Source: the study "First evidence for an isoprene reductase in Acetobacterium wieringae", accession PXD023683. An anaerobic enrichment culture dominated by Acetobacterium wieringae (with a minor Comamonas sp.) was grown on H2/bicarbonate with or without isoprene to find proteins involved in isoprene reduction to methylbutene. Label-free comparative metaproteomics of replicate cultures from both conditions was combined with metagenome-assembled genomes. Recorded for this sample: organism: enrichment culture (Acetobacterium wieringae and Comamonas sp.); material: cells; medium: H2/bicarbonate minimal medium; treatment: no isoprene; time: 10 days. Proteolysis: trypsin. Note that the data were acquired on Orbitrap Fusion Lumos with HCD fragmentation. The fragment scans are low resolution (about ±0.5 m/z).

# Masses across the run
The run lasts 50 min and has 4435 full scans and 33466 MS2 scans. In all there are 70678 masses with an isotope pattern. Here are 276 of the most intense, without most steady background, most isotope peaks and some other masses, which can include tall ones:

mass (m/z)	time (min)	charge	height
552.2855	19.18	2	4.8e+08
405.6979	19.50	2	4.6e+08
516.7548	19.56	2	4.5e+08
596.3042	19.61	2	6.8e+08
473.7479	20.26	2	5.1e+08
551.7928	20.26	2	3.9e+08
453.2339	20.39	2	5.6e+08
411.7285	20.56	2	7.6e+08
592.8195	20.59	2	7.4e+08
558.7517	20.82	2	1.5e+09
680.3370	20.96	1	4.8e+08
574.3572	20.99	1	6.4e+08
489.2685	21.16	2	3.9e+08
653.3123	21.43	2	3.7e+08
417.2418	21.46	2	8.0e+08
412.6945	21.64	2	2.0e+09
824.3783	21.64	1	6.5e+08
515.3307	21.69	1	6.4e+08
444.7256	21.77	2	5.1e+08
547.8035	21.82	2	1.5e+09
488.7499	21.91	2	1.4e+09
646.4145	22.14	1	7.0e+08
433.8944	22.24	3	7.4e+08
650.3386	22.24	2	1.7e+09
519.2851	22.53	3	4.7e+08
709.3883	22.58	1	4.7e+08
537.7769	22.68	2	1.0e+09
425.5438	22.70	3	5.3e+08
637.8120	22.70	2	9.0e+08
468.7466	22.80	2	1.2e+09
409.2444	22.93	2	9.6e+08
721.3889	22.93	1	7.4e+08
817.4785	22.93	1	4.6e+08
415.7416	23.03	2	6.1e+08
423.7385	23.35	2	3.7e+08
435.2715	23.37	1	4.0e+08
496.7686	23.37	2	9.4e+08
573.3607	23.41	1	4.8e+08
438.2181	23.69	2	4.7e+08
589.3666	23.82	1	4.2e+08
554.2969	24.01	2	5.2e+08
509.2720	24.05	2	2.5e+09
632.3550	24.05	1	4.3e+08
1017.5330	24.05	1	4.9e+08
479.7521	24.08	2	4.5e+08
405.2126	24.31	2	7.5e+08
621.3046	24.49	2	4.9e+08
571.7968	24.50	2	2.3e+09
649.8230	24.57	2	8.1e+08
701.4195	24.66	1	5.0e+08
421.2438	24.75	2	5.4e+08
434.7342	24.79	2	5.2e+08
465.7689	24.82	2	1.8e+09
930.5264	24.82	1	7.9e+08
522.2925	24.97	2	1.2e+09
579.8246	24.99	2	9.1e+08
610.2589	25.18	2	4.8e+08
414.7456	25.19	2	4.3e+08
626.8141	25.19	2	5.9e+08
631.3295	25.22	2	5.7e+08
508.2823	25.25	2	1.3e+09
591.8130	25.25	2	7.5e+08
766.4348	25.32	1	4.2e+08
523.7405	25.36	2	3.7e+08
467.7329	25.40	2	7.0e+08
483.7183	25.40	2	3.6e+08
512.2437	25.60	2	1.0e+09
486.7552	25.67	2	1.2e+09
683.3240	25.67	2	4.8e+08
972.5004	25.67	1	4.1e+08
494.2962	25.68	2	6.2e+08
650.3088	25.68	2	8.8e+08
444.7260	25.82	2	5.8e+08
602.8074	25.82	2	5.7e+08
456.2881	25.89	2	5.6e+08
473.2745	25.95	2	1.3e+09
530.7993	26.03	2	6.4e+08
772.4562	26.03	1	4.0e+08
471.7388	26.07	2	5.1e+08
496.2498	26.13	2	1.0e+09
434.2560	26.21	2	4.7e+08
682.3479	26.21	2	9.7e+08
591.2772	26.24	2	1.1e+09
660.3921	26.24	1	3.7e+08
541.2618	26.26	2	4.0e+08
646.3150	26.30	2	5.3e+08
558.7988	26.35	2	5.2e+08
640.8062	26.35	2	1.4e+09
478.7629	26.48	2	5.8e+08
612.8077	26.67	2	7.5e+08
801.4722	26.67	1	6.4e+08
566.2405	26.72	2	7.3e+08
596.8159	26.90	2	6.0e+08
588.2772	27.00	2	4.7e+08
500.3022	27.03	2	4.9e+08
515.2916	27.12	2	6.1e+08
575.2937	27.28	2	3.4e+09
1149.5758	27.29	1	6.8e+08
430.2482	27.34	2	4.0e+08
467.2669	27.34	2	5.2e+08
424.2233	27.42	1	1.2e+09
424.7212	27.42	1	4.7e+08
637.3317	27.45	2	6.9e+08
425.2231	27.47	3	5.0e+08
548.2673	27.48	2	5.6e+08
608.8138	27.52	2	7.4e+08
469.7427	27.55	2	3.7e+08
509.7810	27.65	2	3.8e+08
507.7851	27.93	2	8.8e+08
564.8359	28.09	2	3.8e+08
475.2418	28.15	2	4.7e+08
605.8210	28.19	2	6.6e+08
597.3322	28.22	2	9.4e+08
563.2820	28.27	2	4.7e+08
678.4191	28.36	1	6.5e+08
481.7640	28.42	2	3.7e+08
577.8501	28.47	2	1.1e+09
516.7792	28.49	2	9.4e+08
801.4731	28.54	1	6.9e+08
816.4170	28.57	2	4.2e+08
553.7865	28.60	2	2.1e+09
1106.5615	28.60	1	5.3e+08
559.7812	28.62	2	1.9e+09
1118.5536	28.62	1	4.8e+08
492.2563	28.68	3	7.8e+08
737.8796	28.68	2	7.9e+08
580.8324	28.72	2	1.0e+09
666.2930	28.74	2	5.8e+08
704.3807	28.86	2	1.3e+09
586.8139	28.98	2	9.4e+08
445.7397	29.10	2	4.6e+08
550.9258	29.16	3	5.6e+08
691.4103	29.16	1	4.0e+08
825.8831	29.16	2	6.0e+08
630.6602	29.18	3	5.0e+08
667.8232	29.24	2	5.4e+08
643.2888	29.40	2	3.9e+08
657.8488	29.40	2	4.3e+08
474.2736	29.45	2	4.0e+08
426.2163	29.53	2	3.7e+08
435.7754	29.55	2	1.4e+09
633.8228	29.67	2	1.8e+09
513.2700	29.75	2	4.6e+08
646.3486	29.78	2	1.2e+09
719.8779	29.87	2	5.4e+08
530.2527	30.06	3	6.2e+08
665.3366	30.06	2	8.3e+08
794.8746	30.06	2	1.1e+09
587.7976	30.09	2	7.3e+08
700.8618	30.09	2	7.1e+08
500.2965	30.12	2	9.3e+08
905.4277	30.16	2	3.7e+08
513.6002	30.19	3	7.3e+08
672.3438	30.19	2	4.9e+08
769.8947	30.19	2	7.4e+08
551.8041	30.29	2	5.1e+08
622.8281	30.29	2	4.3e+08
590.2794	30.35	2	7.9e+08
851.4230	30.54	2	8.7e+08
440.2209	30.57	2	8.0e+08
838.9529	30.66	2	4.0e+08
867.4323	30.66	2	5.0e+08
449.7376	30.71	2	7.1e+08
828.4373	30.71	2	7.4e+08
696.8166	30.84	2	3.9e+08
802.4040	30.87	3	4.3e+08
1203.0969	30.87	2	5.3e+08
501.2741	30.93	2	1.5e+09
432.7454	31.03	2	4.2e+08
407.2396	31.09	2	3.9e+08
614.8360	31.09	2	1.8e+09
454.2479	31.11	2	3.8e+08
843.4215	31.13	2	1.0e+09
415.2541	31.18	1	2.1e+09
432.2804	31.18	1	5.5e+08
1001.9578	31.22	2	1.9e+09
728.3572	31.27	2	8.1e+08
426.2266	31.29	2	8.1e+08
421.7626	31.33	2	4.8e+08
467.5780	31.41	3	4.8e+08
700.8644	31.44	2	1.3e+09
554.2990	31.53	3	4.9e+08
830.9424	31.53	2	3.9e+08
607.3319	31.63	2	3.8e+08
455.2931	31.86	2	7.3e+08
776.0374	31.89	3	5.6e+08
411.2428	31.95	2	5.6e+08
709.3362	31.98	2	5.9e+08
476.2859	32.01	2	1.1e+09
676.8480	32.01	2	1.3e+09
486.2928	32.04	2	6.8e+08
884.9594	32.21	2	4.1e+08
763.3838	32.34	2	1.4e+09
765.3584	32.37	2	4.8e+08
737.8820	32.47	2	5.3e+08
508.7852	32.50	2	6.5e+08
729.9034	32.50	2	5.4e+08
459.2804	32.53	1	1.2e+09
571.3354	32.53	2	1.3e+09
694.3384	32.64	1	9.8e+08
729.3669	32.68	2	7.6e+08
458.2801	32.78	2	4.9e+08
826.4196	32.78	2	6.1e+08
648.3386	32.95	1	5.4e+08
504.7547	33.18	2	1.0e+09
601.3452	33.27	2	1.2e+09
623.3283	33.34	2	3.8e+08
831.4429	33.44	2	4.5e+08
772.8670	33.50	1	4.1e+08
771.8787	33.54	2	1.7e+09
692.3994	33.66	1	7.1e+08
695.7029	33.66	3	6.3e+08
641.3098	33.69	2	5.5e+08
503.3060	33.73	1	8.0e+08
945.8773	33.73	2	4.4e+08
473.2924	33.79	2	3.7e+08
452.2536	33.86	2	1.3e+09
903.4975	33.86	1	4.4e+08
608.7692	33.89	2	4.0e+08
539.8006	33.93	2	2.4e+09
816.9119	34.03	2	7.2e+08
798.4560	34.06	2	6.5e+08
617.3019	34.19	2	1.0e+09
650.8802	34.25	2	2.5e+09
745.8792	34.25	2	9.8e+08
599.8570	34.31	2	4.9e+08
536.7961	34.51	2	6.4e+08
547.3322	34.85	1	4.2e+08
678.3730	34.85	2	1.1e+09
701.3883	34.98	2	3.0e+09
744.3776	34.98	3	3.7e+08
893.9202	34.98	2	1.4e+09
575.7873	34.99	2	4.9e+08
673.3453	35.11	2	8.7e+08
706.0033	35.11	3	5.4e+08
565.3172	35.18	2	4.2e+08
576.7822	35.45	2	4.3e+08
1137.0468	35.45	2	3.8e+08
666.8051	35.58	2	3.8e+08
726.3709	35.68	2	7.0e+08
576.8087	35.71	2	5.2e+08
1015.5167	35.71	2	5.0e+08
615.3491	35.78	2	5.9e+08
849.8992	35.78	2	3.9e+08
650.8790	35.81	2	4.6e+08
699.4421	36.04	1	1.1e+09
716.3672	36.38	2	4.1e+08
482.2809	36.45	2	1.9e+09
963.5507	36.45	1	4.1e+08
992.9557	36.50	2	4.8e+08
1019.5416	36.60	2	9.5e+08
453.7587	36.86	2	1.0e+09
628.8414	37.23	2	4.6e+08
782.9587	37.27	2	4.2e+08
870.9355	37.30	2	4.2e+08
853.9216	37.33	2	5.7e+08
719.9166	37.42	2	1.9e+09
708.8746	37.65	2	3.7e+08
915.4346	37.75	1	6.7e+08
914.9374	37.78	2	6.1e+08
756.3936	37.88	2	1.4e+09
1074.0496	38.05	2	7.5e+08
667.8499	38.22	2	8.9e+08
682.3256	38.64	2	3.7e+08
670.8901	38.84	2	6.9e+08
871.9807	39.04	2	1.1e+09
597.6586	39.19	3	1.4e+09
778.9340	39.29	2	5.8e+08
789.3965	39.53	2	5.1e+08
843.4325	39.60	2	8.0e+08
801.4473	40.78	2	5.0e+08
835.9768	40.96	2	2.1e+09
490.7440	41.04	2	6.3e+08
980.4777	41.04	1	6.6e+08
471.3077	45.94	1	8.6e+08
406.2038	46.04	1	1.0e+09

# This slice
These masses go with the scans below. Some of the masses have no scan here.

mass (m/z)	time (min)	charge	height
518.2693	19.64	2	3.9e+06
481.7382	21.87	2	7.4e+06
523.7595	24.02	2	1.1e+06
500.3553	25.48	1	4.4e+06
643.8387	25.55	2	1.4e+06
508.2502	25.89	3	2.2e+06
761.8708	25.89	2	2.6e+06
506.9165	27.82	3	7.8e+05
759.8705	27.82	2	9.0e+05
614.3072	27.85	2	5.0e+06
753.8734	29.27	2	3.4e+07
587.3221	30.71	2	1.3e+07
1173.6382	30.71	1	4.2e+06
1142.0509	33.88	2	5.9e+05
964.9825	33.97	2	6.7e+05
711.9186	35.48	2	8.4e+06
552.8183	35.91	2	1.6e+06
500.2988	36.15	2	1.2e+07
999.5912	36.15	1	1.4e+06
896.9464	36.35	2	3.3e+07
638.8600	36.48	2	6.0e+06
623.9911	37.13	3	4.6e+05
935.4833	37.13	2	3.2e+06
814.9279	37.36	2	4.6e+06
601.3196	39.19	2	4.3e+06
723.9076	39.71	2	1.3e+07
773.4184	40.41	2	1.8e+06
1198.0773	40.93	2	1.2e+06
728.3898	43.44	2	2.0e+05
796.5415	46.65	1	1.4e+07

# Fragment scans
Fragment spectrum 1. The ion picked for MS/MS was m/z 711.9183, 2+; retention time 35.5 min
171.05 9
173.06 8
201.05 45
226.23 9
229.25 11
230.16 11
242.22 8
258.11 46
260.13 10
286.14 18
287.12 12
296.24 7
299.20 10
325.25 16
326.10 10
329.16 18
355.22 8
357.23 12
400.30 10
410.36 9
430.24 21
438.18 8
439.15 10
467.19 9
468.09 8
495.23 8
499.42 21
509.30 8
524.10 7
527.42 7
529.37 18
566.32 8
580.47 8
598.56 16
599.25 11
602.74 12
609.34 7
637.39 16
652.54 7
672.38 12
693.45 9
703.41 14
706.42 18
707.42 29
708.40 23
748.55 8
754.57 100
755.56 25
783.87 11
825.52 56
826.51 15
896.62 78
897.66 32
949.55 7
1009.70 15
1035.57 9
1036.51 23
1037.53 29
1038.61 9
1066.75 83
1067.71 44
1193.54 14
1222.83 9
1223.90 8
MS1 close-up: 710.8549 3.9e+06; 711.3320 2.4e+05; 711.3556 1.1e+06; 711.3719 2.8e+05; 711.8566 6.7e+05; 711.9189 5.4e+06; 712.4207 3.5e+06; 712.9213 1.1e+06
Match: AEGVGLAAPQVGILK - confident
Peak identities:
- y2, 260.13
- y4, 430.24
- y5, 529.37
- y7, 754.57
- y8, 825.52
- y9, 896.62
- y10, 1009.70
- y11, 1066.75
- y13, 1222.83
- b2, 201.05
- b3, 258.11
- b4, 357.23
- b6, 527.42
- y2-H2O, 242.22
- y3-H2O, 355.22
- b6-H2O, 509.30
- b7-H2O, 580.47
- b9-H2O, 748.55
- a2, 173.06
- a4, 329.16
- a6, 499.42
- y7 isotope, 755.56
- y8 isotope, 826.51
- y9 isotope, 897.66
- y11 isotope, 1067.71
- y13 isotope, 1223.90

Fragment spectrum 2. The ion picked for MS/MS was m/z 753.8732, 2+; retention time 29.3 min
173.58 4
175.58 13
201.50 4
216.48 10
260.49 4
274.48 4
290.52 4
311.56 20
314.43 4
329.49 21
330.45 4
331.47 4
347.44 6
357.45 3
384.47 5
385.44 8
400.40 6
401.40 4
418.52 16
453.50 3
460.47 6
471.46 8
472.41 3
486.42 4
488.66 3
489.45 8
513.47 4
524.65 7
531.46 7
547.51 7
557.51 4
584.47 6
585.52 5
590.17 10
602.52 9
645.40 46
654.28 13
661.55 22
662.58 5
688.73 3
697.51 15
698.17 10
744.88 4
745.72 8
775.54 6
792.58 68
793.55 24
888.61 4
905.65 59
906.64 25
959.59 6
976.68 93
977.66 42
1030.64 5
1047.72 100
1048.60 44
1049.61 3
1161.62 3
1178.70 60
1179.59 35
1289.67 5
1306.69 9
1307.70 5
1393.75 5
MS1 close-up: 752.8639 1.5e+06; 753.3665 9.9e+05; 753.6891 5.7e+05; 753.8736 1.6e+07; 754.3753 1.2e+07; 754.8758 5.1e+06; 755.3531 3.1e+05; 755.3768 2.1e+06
Match: LSQMAAIMNEKDR - confident
Peak identities:
- y3, 418.52
- y4, 547.51
- y5, 661.55
- y6, 792.58
- y7, 905.65
- y7++, 453.50
- y8, 976.68
- y9, 1047.72
- y9++, 524.65
- y10, 1178.70
- y10++, 590.17
- y11, 1306.69
- y11++, 654.28
- y12, 1393.75
- b3, 329.49
- b4, 460.47
- b5, 531.46
- b6, 602.52
- y3-H2O, 400.40
- y6-NH3, 775.54
- y7-NH3, 888.61
- y8-NH3, 959.59
- y9-NH3, 1030.64
- b5-H2O, 513.47
- b6-H2O, 584.47
- b7-H2O or y12++, 697.51
- y5 isotope, 662.58
- y6 isotope, 793.55
- y7 isotope, 906.64
- y8 isotope, 977.66
- y9 isotope, 1048.60
- y10 isotope, 1179.59
- y11 isotope, 1307.70

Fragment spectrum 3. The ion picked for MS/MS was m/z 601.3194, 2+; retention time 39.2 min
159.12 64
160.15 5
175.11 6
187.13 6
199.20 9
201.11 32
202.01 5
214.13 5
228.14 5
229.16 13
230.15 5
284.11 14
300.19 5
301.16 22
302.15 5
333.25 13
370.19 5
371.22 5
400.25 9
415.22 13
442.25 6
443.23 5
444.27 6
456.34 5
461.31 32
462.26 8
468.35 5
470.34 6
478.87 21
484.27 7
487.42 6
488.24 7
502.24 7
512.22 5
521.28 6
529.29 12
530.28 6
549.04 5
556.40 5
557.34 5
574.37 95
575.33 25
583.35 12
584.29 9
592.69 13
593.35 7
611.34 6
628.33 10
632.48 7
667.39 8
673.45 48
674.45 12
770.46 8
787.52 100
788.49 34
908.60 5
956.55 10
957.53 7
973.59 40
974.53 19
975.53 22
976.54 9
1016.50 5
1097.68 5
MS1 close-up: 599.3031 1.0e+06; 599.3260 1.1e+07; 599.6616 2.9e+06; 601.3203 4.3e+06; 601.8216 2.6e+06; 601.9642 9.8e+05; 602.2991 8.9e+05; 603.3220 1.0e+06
Match: DLWNVIQSAR - confident
Peak identities:
- y1, 175.11
- y3, 333.25
- y4, 461.31
- y5, 574.37
- y6, 673.45
- y7, 787.52
- y8, 973.59
- y8++, 487.42
- b2, 229.16
- b3, 415.22
- b4, 529.29
- b5, 628.33
- b8, 956.55
- y2-H2O, 228.14
- y4-NH3, 444.27
- y5-H2O, 556.40
- y5-NH3, 557.34
- y7-NH3, 770.46
- b4-NH3, 512.22
- b5-NH3, 611.34
- a2, 201.11
- parent-H2O++, 592.69
- immonium W, 159.12
- y4 isotope, 462.26
- b4 isotope, 530.28
- y5 isotope, 575.33
- y6 isotope, 674.45
- y7 isotope, 788.49
- b8 isotope, 957.53
- y8 isotope, 974.53

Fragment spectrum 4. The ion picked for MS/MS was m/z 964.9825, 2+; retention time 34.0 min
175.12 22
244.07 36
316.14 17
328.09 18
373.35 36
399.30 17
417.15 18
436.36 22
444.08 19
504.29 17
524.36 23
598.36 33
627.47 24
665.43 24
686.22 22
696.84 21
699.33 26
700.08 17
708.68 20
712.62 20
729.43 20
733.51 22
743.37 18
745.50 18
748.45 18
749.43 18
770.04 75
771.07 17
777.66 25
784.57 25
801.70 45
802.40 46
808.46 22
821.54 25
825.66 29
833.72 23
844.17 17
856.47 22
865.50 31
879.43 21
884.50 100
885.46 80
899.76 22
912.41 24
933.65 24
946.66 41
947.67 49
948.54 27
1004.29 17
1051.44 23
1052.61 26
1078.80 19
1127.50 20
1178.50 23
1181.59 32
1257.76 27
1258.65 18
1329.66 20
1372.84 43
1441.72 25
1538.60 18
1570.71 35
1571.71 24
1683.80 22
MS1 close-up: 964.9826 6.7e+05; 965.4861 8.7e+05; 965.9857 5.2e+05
Match: TVNEIDDHQEFIEIVK - confident
Peak identities:
- y6, 748.45
- y10, 1257.76
- y11, 1372.84
- b9, 1052.61
- b10, 1181.59
- b12, 1441.72
- b13, 1570.71
- b14, 1683.80
- y10 isotope, 1258.65
- b13 isotope, 1571.71

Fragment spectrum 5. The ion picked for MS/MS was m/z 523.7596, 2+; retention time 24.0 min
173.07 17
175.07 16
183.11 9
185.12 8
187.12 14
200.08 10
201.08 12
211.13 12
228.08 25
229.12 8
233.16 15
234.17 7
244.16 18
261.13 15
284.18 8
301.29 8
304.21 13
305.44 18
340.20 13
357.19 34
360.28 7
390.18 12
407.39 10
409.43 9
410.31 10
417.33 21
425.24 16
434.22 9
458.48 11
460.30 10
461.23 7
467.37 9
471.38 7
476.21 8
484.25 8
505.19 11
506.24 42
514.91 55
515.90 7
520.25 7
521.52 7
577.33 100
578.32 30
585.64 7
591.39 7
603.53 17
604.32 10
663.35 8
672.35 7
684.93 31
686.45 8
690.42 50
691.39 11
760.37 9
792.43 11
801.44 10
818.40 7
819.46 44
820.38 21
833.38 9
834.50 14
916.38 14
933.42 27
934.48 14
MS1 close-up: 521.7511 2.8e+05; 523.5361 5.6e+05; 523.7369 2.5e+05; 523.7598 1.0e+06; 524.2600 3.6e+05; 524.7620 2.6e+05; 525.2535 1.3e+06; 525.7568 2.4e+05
Match: LNEIGSEER - confident
Peak identities:
- y1, 175.07
- y2, 304.21
- y4, 520.25
- y5, 577.33
- y6, 690.42
- y7, 819.46
- y7++, 410.31
- y8, 933.42
- y8++, 467.37
- b2, 228.08
- b3, 357.19
- y6-H2O, 672.35
- y7-H2O, 801.44
- y8-NH3, 916.38
- b2-NH3, 211.13
- b3-NH3, 340.20
- a2, 200.08
- parent-H2O++, 514.91
- y5 isotope, 578.32
- y6 isotope, 691.39
- y7 isotope, 820.38
- y8 isotope, 934.48

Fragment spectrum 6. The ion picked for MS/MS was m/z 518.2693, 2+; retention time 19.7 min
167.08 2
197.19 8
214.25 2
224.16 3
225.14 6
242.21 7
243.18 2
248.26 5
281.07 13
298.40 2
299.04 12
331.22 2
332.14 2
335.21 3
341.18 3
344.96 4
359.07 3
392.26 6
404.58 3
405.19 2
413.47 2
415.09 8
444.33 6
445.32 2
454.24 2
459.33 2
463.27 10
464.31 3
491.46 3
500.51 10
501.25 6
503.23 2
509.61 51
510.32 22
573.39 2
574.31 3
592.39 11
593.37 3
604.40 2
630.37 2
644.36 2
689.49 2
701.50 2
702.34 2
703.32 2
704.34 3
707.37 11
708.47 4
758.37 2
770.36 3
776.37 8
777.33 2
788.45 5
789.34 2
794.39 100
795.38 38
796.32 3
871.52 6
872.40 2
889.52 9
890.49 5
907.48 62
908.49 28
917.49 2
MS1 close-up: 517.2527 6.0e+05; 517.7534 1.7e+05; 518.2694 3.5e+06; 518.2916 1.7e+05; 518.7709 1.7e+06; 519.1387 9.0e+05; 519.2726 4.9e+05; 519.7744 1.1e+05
Match: KLSDEAGSTK - confident
Peak identities:
- y2, 248.26
- y3, 335.21
- y4, 392.26
- y5, 463.27
- y6, 592.39
- y7, 707.37
- y8, 794.39
- y9, 907.48
- b2, 242.21
- b4, 444.33
- b6, 644.36
- b7, 701.50
- b8, 788.45
- b9, 889.52
- y6-H2O, 574.31
- y8-H2O, 776.37
- b2-H2O, 224.16
- b2-NH3, 225.14
- b8-H2O, 770.36
- b9-H2O, 871.52
- a2, 214.25
- parent-H2O++, 509.61
- y5 isotope, 464.31
- y6 isotope, 593.37
- y7 isotope, 708.47
- b8 isotope, 789.34
- y8 isotope, 795.38
- y9 isotope, 908.49

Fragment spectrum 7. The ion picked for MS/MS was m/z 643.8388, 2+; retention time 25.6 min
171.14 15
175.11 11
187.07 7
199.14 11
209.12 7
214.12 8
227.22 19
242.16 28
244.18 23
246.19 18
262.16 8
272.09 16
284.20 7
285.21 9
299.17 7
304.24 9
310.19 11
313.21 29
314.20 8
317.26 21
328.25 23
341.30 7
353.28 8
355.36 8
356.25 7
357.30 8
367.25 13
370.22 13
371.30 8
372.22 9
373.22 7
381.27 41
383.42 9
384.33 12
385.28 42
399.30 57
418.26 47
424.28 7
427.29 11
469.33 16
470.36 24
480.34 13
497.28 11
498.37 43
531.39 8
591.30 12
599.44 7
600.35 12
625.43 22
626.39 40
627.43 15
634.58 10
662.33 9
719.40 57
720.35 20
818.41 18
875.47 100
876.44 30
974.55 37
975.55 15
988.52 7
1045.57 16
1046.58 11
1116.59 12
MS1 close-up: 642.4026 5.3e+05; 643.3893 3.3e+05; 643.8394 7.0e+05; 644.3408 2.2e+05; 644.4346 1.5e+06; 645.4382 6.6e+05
Match: VAAAVGVGAGTEER - confident
Peak identities:
- y1, 175.11
- y2, 304.24
- y5, 591.30
- y6, 662.33
- y7, 719.40
- y8, 818.41
- y9, 875.47
- y10, 974.55
- y11, 1045.57
- y12, 1116.59
- b2, 171.14
- b3, 242.16
- b4, 313.21
- b6, 469.33
- b8, 625.43
- a3, 214.12
- a4, 285.21
- a5, 384.33
- y7 isotope, 720.35
- y9 isotope, 876.44
- y10 isotope, 975.55
- y11 isotope, 1046.58

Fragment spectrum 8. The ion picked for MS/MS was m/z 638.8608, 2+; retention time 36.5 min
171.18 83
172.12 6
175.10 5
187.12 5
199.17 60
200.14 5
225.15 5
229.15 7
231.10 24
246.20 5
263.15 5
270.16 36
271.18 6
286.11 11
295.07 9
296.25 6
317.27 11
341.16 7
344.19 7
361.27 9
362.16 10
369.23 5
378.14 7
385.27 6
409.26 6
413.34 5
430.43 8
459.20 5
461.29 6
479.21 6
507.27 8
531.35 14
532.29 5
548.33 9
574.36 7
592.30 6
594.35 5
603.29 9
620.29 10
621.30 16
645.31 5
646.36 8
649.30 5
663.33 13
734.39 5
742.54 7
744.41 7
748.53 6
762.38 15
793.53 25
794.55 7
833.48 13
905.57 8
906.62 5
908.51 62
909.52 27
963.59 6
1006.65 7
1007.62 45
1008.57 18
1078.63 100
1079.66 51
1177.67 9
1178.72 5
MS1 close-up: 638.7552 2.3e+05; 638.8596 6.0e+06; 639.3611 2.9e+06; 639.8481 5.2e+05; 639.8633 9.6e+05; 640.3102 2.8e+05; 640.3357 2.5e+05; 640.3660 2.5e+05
Match: VVAVDFDTLAVK - confident
Peak identities:
- y2, 246.20
- y3, 317.27
- y4, 430.43
- y5, 531.35
- y6, 646.36
- y7, 793.53
- y8, 908.51
- y9, 1007.62
- y10, 1078.63
- y11, 1177.67
- b2, 199.17
- b3, 270.16
- b4, 369.23
- y2-NH3, 229.15
- y4-NH3, 413.34
- a2, 171.18
- y5 isotope, 532.29
- y7 isotope, 794.55
- y8 isotope, 909.52
- y9 isotope, 1008.57
- y10 isotope, 1079.66
- y11 isotope, 1178.72

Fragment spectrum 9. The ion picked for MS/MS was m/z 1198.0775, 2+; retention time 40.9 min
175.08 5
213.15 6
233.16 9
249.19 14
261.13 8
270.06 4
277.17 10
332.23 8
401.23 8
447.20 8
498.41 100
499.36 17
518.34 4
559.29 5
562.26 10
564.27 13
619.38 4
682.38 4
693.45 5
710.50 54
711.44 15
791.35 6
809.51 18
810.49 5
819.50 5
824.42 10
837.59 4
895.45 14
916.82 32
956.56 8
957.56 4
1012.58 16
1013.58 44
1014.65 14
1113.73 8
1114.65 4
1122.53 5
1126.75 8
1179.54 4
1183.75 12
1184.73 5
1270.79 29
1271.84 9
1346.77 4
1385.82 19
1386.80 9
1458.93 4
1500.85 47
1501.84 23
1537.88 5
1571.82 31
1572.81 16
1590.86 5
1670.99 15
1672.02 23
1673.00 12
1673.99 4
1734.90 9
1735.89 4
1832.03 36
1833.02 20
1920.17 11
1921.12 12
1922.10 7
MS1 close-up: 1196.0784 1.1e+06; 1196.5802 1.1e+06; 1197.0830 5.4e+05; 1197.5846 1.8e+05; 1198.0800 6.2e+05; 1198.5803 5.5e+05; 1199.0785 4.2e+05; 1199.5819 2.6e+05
Match: YLDGDPYAN[+0.9840]DSGIGFVPDPIIR - confident
Peak identities:
- y1, 175.08
- y3, 401.23
- y4, 498.41
- y6, 710.50
- y7, 809.51
- y8, 956.56
- y9, 1013.58
- y10, 1126.75
- y11, 1183.75
- y12, 1270.79
- y13, 1385.82
- y14, 1500.85
- y15, 1571.82
- y16, 1734.90
- y17, 1832.03
- y17++, 916.82
- b2, 277.17
- b5, 564.27
- b7, 824.42
- b8, 895.45
- a2, 249.19
- y4 isotope, 499.36
- y6 isotope, 711.44
- y7 isotope, 810.49
- y8 isotope, 957.56
- y9 isotope, 1014.65
- y11 isotope, 1184.73
- y12 isotope, 1271.84
- y13 isotope, 1386.80
- y14 isotope, 1501.84
- y15 isotope, 1572.81
- y16 isotope, 1735.89
- y17 isotope, 1833.02

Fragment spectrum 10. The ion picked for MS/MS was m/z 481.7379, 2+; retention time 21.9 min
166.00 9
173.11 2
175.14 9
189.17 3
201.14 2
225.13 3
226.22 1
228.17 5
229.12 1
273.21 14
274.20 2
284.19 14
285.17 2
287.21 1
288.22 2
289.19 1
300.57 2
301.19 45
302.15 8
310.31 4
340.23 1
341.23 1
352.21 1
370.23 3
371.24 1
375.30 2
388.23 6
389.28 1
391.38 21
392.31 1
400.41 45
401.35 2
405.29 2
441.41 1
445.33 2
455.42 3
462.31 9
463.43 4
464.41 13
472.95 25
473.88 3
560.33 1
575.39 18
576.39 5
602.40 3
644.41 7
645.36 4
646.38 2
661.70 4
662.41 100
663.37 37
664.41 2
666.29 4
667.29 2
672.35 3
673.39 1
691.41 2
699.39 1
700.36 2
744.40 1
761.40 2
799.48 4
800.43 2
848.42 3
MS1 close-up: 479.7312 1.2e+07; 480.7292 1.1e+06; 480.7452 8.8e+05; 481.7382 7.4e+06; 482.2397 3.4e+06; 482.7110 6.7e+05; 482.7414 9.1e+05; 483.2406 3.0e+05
Match: YHSLSAER - confident
Peak identities:
- y1, 175.14
- y3, 375.30
- y4, 462.31
- y5, 575.39
- y5++, 288.22
- y6, 662.41
- y7, 799.48
- y7++, 400.41
- b2, 301.19
- b3, 388.23
- y4-NH3, 445.33
- y6-H2O, 644.41
- y7-H2O++, 391.38
- b2-NH3, 284.19
- b3-H2O, 370.23
- a2, 273.21
- parent-H2O++, 472.95
- b3 isotope, 389.28
- y5 isotope, 576.39
- y6 isotope, 663.37
- y7 isotope, 800.43

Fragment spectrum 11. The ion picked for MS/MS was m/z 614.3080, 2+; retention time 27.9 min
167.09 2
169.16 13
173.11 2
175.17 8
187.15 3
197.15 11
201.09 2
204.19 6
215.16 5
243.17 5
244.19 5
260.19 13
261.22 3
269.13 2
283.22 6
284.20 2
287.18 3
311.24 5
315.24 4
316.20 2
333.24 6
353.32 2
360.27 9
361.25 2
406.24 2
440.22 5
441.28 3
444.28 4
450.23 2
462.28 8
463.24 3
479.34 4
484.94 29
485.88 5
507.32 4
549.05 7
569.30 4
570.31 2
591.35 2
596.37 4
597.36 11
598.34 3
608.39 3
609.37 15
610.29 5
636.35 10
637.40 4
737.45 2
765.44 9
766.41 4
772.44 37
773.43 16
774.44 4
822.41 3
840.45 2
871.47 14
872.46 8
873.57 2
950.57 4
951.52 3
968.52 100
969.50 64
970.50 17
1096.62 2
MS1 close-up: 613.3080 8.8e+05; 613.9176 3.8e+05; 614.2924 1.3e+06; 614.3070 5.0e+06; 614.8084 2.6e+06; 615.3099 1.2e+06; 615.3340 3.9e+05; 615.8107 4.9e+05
Match: MKPVYFEEGK - confident
Peak identities:
- y2, 204.19
- y3, 333.24
- y4, 462.28
- y5, 609.37
- y6, 772.44
- y7, 871.47
- y8, 968.52
- y8++, 484.94
- y9, 1096.62
- b2, 260.19
- b6, 766.41
- y2-NH3, 187.15
- y3-H2O, 315.24
- y4-H2O, 444.28
- y8-H2O, 950.57
- b2-NH3, 243.17
- y4 isotope, 463.24
- y5 isotope, 610.29
- y6 isotope, 773.43
- y7 isotope, 872.46
- y8 isotope, 969.50

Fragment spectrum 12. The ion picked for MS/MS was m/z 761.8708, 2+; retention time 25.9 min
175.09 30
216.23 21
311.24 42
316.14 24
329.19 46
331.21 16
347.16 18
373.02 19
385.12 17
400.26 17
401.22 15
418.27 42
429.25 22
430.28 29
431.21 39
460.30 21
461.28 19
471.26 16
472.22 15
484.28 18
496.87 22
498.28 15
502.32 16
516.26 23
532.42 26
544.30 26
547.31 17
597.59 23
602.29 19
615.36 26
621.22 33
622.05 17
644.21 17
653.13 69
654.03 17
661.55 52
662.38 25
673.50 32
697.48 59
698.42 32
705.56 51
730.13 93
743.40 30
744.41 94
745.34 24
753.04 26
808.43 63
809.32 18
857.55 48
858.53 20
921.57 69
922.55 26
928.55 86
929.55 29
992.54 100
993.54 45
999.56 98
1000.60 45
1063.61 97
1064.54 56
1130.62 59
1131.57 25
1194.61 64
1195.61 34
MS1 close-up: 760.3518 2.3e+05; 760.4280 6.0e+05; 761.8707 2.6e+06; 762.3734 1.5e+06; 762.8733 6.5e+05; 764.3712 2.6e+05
Relative to scan 2, the neutral mass is about 16.00 Da heavier. Shared peaks include scan 2's b3, b4, b6, y3 and y4. Moved by the same mass, divided by the ion's charge: scan 2's y6 to 808.43, y7 to 921.57, y8 to 992.54, y9 to 1063.61, y9++ to 532.42.
Match: LSQMAAIM[+15.9949]NEKDR - confident
Peak identities:
- y1, 175.09
- y3, 418.27
- y4, 547.31
- y6, 808.43
- y7, 921.57
- y8, 992.54
- y8++, 496.87
- y9, 1063.61
- y9++, 532.42
- y10, 1194.61
- y12++, 705.56
- b3, 329.19
- b4, 460.30
- b6, 602.29
- y3-H2O, 400.26
- b3-H2O, 311.24
- b7-H2O, 697.48
- parent-H2O++, 753.04
- b7-H2O isotope, 698.42
- y6 isotope, 809.32
- y7 isotope, 922.55
- y8 isotope, 993.54
- y9 isotope, 1064.54
- y10 isotope, 1195.61

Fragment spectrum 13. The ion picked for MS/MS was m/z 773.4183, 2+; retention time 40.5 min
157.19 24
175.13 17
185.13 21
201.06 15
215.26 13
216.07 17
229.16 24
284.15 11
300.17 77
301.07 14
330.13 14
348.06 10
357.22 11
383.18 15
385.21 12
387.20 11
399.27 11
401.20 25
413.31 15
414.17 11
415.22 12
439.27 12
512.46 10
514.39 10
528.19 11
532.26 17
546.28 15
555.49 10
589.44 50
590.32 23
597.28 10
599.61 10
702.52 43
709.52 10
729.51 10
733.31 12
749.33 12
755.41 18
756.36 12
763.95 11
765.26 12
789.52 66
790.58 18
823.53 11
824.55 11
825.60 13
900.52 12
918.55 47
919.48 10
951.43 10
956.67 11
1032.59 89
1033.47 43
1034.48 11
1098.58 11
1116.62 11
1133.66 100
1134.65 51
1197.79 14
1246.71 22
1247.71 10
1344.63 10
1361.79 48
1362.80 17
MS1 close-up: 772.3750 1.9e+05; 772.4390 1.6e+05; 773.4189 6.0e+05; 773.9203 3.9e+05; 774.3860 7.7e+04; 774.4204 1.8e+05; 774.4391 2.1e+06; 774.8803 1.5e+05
Match: ALDLTNESLGMILR - confident
Peak identities:
- y1, 175.13
- y3, 401.20
- y4, 532.26
- y5, 589.44
- y6, 702.52
- y7, 789.52
- y8, 918.55
- y9, 1032.59
- y10, 1133.66
- y11, 1246.71
- y12, 1361.79
- b2, 185.13
- b3, 300.17
- b4, 413.31
- y8-H2O, 900.52
- y10-NH3, 1116.62
- a4, 385.21
- a2 or y1-H2O, 157.19
- b5 or y4-H2O, 514.39
- y5 isotope, 590.32
- y7 isotope, 790.58
- y8 isotope, 919.48
- y9 isotope, 1033.47
- y10 isotope, 1134.65
- y11 isotope, 1247.71
- y12 isotope, 1362.80

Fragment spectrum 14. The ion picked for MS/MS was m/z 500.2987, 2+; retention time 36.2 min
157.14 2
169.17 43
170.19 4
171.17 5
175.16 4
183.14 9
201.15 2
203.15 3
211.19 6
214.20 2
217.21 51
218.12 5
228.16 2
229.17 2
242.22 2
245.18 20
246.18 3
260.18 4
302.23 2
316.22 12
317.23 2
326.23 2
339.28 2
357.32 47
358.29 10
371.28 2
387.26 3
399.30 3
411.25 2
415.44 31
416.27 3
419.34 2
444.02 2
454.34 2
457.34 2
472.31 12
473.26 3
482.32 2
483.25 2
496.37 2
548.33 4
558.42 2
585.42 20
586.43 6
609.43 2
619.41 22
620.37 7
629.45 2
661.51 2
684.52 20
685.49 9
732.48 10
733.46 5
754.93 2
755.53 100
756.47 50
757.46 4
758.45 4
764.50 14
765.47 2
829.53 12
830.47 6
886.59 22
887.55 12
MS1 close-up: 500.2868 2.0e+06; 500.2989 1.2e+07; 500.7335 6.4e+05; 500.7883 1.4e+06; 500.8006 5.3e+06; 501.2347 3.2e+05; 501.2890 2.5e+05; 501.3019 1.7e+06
Match: LMAVIDPLK - confident
Peak identities:
- y2, 260.18
- y3, 357.32
- y4, 472.31
- y5, 585.42
- y6, 684.52
- y7, 755.53
- y8, 886.59
- b2, 245.18
- b3, 316.22
- b4, 415.44
- y2-H2O, 242.22
- y3-H2O, 339.28
- y4-H2O, 454.34
- a2, 217.21
- a4, 387.26
- y3 isotope, 358.29
- b4 isotope, 416.27
- y4 isotope, 473.26
- y5 isotope, 586.43
- y6 isotope, 685.49
- y7 isotope, 756.47
- y8 isotope, 887.55

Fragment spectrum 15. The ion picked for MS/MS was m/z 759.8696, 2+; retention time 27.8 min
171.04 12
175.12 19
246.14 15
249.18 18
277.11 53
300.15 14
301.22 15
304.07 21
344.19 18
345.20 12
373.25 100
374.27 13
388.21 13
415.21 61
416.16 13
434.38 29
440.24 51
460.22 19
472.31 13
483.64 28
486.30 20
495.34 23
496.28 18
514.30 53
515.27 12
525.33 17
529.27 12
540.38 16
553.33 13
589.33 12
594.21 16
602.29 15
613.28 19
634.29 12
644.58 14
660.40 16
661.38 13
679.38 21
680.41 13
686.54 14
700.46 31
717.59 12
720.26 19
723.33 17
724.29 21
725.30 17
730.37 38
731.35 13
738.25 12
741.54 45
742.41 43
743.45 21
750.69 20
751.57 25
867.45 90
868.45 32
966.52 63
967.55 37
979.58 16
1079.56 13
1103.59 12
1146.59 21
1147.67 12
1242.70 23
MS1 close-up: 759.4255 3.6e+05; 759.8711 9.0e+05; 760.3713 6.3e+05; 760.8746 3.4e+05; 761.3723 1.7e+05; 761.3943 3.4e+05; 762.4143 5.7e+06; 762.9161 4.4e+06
Match: FEYIVHQNDPTR - confident
Peak identities:
- y1, 175.12
- y3, 373.25
- y5, 602.29
- y6, 730.37
- y7, 867.45
- y7++, 434.38
- y8, 966.52
- y9, 1079.56
- y9++, 540.38
- y10, 1242.70
- y11++, 686.54
- b2, 277.11
- b3, 440.24
- b4, 553.33
- b9, 1146.59
- b5-H2O, 634.29
- a2, 249.18
- a4, 525.33
- y3 isotope, 374.27
- y6 isotope, 731.35
- y7 isotope, 868.45
- y8 isotope, 967.55
- b9 isotope, 1147.67

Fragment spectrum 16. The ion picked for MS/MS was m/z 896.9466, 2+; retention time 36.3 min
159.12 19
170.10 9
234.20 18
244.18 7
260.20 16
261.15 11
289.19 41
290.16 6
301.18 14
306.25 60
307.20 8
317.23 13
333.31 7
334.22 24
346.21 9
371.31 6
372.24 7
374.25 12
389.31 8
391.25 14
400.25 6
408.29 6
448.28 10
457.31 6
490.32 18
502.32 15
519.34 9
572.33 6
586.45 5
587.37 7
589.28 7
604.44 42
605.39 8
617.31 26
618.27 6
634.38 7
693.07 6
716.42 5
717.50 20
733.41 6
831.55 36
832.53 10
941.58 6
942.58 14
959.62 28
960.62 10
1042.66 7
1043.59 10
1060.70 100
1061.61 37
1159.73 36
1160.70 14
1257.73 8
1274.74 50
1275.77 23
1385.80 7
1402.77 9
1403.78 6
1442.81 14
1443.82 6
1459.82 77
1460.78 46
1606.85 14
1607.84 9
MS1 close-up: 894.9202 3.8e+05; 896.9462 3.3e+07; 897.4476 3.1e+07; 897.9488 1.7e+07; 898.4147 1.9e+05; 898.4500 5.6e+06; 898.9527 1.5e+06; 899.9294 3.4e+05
Match: WFGQDVTQNINTELK - confident
Peak identities:
- y2, 260.20
- y3, 389.31
- y4, 490.32
- y5, 604.44
- y6, 717.50
- y7, 831.55
- y8, 959.62
- y9, 1060.70
- y10, 1159.73
- y11, 1274.74
- y12, 1402.77
- y13, 1459.82
- y14, 1606.85
- b2, 334.22
- b3, 391.25
- b4, 519.34
- b5, 634.38
- b6, 733.41
- y3-H2O, 371.31
- y3-NH3, 372.24
- y5-H2O, 586.45
- y5-NH3, 587.37
- y8-H2O, 941.58
- y8-NH3, 942.58
- y9-H2O, 1042.66
- y9-NH3, 1043.59
- y11-NH3, 1257.73
- y12-NH3, 1385.80
- y12-H2O++, 693.07
- y13-NH3, 1442.81
- b2-NH3, 317.23
- b3-NH3, 374.25
- b4-NH3, 502.32
- b5-NH3, 617.31
- b6-NH3, 716.42
- a2, 306.25
- y5 isotope, 605.39
- b5-NH3 isotope, 618.27
- y7 isotope, 832.53
- y8 isotope, 960.62
- y9 isotope, 1061.61
- y10 isotope, 1160.70
- y11 isotope, 1275.77
- y12 isotope, 1403.78
- y13-NH3 isotope, 1443.82
- y13 isotope, 1460.78
- y14 isotope, 1607.84

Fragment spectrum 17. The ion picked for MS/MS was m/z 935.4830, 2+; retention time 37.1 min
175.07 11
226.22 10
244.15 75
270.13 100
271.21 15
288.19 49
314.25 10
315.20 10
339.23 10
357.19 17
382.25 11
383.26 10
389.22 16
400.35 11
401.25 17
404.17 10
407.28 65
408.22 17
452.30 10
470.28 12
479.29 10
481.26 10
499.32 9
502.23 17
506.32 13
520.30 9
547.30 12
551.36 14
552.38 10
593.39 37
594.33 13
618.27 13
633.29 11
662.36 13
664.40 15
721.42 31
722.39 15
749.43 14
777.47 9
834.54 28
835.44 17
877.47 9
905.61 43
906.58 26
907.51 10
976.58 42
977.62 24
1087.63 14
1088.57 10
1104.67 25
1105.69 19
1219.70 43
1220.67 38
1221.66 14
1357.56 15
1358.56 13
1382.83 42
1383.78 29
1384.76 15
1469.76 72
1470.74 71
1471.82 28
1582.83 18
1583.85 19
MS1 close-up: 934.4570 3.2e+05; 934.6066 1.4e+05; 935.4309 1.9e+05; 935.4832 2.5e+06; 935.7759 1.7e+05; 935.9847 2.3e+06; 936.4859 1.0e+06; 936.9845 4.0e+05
Match: SSILSYDQAALQSVYPK - confident
Peak identities:
- y2, 244.15
- y3, 407.28
- y4, 506.32
- y5, 593.39
- y6, 721.42
- y7, 834.54
- y8, 905.61
- y9, 976.58
- y10, 1104.67
- y11, 1219.70
- y12, 1382.83
- y13, 1469.76
- y14, 1582.83
- b2, 175.07
- b3, 288.19
- b4, 401.25
- y2-H2O, 226.22
- y3-H2O, 389.22
- y10-NH3, 1087.63
- b3-H2O, 270.13
- b5-H2O, 470.28
- b6-H2O, 633.29
- b7-NH3, 749.43
- b8-NH3, 877.47
- y3 isotope, 408.22
- y5 isotope, 594.33
- y6 isotope, 722.39
- y7 isotope, 835.44
- y8 isotope, 906.58
- y9 isotope, 977.62
- y10-NH3 isotope, 1088.57
- y10 isotope, 1105.69
- y11 isotope, 1220.67
- y12 isotope, 1383.78
- y13 isotope, 1470.74
- y14 isotope, 1583.85

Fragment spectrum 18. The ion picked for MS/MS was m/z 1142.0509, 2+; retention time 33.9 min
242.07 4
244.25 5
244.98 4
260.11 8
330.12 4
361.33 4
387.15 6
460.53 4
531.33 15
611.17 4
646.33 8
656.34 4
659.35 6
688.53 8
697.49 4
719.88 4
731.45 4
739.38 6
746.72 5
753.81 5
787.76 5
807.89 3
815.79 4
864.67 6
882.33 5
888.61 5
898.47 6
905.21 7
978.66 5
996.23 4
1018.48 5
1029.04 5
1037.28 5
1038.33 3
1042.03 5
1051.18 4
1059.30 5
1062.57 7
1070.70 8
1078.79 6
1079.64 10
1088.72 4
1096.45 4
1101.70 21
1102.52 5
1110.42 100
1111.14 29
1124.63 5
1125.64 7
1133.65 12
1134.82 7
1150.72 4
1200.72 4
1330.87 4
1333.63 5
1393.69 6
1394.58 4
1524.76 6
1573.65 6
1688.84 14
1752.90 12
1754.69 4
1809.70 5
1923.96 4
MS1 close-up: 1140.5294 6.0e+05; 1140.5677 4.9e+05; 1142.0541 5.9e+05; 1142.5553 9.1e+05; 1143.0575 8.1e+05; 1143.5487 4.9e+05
Match: RTAM[+15.9949]ESATTNANEMIDGLTLK - confident
Peak identities:
- y2, 260.11
- y3, 361.33
- y5, 531.33
- y6, 646.33
- b8, 864.67
- b10, 1079.64
- b11, 1150.72
- b13, 1393.69
- b14, 1524.76
- b16, 1752.90
- b17, 1809.70
- b10-NH3, 1062.57
- b13 isotope, 1394.58

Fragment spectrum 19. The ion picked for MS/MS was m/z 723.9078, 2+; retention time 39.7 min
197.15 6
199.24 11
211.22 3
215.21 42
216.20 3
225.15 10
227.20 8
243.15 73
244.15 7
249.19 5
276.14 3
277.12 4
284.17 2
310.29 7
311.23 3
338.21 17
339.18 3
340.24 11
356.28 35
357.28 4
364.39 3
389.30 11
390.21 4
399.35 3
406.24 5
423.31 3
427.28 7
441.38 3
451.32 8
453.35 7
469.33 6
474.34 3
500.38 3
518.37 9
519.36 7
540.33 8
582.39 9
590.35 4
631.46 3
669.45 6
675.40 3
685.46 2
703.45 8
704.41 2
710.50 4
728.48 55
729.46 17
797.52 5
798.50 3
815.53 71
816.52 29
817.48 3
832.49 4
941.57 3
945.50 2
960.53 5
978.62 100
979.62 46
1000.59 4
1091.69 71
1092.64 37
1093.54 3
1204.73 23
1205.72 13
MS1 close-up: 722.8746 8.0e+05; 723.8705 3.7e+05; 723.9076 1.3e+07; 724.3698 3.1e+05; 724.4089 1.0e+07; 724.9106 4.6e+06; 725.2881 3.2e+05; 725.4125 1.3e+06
Match: ELILYSPLELEK - confident
Peak identities:
- y2, 276.14
- y3, 389.30
- y4, 518.37
- y5, 631.46
- y6, 728.48
- y7, 815.53
- y8, 978.62
- y9, 1091.69
- y10, 1204.73
- b2, 243.15
- b3, 356.28
- b4, 469.33
- b7, 816.52
- y4-H2O, 500.38
- y6-H2O, 710.50
- y7-H2O, 797.52
- y8-H2O, 960.53
- b2-H2O, 225.15
- b3-H2O, 338.21
- b4-H2O, 451.32
- a2, 215.21
- a4, 441.38
- b3 isotope, 357.28
- y3 isotope, 390.21
- y6 isotope, 729.46
- b7 isotope, 817.48
- y8 isotope, 979.62
- y9 isotope, 1092.64
- y10 isotope, 1205.72

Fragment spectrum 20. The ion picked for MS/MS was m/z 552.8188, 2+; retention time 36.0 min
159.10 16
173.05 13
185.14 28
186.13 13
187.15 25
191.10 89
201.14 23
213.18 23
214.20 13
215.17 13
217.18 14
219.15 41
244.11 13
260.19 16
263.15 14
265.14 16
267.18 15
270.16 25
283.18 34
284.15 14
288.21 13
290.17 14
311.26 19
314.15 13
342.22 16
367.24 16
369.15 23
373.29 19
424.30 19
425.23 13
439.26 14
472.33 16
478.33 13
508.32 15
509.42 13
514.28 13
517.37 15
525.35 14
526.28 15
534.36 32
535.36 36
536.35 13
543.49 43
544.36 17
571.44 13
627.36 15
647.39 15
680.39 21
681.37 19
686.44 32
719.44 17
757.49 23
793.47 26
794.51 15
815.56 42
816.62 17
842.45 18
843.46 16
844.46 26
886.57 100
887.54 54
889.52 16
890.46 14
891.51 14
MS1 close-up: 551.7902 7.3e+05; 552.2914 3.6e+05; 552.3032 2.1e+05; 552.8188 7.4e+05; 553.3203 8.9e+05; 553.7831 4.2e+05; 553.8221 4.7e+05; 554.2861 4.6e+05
Match: AFAEDVVLLK - confident
Peak identities:
- y2, 260.19
- y3, 373.29
- y4, 472.33
- y5, 571.44
- y6, 686.44
- y7, 815.56
- y8, 886.57
- y9++, 517.37
- b2, 219.15
- b3, 290.17
- b5, 534.36
- b2-H2O, 201.14
- a2, 191.10
- parent-H2O++, 543.49
- y7 isotope, 816.62
- y8 isotope, 887.54

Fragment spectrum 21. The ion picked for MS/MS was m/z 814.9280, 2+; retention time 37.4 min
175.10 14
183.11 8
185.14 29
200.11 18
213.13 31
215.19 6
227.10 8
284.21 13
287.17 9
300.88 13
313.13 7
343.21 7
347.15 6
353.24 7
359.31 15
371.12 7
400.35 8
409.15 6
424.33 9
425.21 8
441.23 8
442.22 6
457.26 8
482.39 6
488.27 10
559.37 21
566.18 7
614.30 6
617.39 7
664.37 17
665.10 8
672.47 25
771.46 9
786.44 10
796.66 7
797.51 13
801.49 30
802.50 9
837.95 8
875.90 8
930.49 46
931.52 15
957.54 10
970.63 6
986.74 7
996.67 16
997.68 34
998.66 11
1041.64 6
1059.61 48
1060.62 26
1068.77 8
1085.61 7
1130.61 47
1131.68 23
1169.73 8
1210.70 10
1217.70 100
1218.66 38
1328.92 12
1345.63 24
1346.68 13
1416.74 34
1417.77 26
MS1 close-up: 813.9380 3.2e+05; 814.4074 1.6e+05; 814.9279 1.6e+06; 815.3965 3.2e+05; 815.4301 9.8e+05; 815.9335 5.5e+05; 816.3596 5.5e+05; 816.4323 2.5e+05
Match: VLAQSAEEELAEAIR - confident
Peak identities:
- y1, 175.10
- y3, 359.31
- y4, 488.27
- y5, 559.37
- y6, 672.47
- y7, 801.49
- y8, 930.49
- y9, 1059.61
- y10, 1130.61
- y11, 1217.70
- y12, 1345.63
- y13, 1416.74
- b2, 213.13
- b3, 284.21
- b9, 957.54
- y9-H2O, 1041.64
- y12-H2O++, 664.37
- b5-NH3, 482.39
- a2, 185.14
- y7 isotope, 802.50
- y8 isotope, 931.52
- y9 isotope, 1060.62
- y10 isotope, 1131.68
- y11 isotope, 1218.66
- y12 isotope, 1346.68
- y13 isotope, 1417.77

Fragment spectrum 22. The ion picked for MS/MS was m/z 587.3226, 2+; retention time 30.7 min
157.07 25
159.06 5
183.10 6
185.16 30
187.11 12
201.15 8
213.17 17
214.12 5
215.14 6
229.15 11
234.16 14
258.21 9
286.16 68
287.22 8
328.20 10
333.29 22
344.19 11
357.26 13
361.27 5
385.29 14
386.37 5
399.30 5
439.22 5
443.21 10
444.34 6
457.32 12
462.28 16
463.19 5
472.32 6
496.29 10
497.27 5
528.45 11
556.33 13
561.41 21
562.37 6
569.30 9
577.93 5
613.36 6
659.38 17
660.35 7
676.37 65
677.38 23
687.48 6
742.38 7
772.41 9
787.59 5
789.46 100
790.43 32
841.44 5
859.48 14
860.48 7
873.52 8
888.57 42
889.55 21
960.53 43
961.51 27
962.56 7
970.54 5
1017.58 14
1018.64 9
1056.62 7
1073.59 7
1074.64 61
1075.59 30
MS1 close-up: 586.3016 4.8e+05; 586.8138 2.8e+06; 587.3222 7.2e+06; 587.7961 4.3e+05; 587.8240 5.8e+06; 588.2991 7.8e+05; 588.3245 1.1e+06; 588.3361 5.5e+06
Match: VGEVIDVEVSK - confident
Peak identities:
- y2, 234.16
- y3, 333.29
- y4, 462.28
- y5, 561.41
- y6, 676.37
- y7, 789.46
- y8, 888.57
- y9, 1017.58
- y10, 1074.64
- b2, 157.07
- b3, 286.16
- b4, 385.29
- b6, 613.36
- b8, 841.44
- y6-NH3, 659.38
- y7-NH3, 772.41
- y10-H2O, 1056.62
- a3, 258.21
- a4, 357.26
- b4 isotope, 386.37
- y4 isotope, 463.19
- y5 isotope, 562.37
- y6-NH3 isotope, 660.35
- y6 isotope, 677.38
- y7 isotope, 790.43
- y8 isotope, 889.55
- y9 isotope, 1018.64
- y10 isotope, 1075.59

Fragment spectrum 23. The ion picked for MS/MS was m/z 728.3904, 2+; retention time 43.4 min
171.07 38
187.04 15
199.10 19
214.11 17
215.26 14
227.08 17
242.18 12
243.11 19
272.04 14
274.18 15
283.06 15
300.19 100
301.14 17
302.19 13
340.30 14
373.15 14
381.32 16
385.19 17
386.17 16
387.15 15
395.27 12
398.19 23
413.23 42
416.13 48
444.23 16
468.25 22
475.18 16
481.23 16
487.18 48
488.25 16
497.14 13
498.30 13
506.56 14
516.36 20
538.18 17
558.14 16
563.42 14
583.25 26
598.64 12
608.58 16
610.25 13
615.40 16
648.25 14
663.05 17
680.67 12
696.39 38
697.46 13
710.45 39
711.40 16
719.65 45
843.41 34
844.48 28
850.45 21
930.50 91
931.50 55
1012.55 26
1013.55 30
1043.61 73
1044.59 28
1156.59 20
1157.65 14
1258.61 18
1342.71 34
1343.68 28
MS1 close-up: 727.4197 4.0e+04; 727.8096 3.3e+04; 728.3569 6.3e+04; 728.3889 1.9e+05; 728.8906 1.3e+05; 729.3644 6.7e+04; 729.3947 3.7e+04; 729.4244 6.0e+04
Match: IGELLSFLDSYAK - confident
Peak identities:
- y3, 381.32
- y4, 468.25
- y5, 583.25
- y6, 696.39
- y7, 843.41
- y8, 930.50
- y9, 1043.61
- y10, 1156.59
- y12, 1342.71
- b2, 171.07
- b3, 300.19
- b4, 413.23
- b4-H2O, 395.27
- a4, 385.19
- parent-H2O++, 719.65
- y6 isotope, 697.46
- y8 isotope, 931.50
- y9 isotope, 1044.59
- y10 isotope, 1157.65
- y12 isotope, 1343.68

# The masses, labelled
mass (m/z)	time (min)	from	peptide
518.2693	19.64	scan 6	KLSDEAGSTK
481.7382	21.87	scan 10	YHSLSAER
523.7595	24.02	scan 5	LNEIGSEER
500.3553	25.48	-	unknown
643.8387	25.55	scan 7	VAAAVGVGAGTEER
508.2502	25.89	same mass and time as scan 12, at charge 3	LSQMAAIM[+15.9949]NEKDR
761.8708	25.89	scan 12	LSQMAAIM[+15.9949]NEKDR
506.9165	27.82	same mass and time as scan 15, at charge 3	FEYIVHQNDPTR
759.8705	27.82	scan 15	FEYIVHQNDPTR
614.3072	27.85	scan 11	MKPVYFEEGK
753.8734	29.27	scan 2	LSQMAAIMNEKDR
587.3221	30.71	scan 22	VGEVIDVEVSK
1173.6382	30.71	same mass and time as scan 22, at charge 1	VGEVIDVEVSK
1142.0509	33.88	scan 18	RTAM[+15.9949]ESATTNANEMIDGLTLK
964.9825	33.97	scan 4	TVNEIDDHQEFIEIVK
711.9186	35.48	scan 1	AEGVGLAAPQVGILK
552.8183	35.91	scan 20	AFAEDVVLLK
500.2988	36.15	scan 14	LMAVIDPLK
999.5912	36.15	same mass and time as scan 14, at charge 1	LMAVIDPLK
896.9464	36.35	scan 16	WFGQDVTQNINTELK
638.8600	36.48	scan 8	VVAVDFDTLAVK
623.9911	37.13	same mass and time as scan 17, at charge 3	SSILSYDQAALQSVYPK
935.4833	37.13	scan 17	SSILSYDQAALQSVYPK
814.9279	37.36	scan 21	VLAQSAEEELAEAIR
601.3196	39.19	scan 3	DLWNVIQSAR
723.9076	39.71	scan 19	ELILYSPLELEK
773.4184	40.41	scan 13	ALDLTNESLGMILR
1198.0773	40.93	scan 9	YLDGDPYAN[+0.9840]DSGIGFVPDPIIR
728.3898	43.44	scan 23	IGELLSFLDSYAK
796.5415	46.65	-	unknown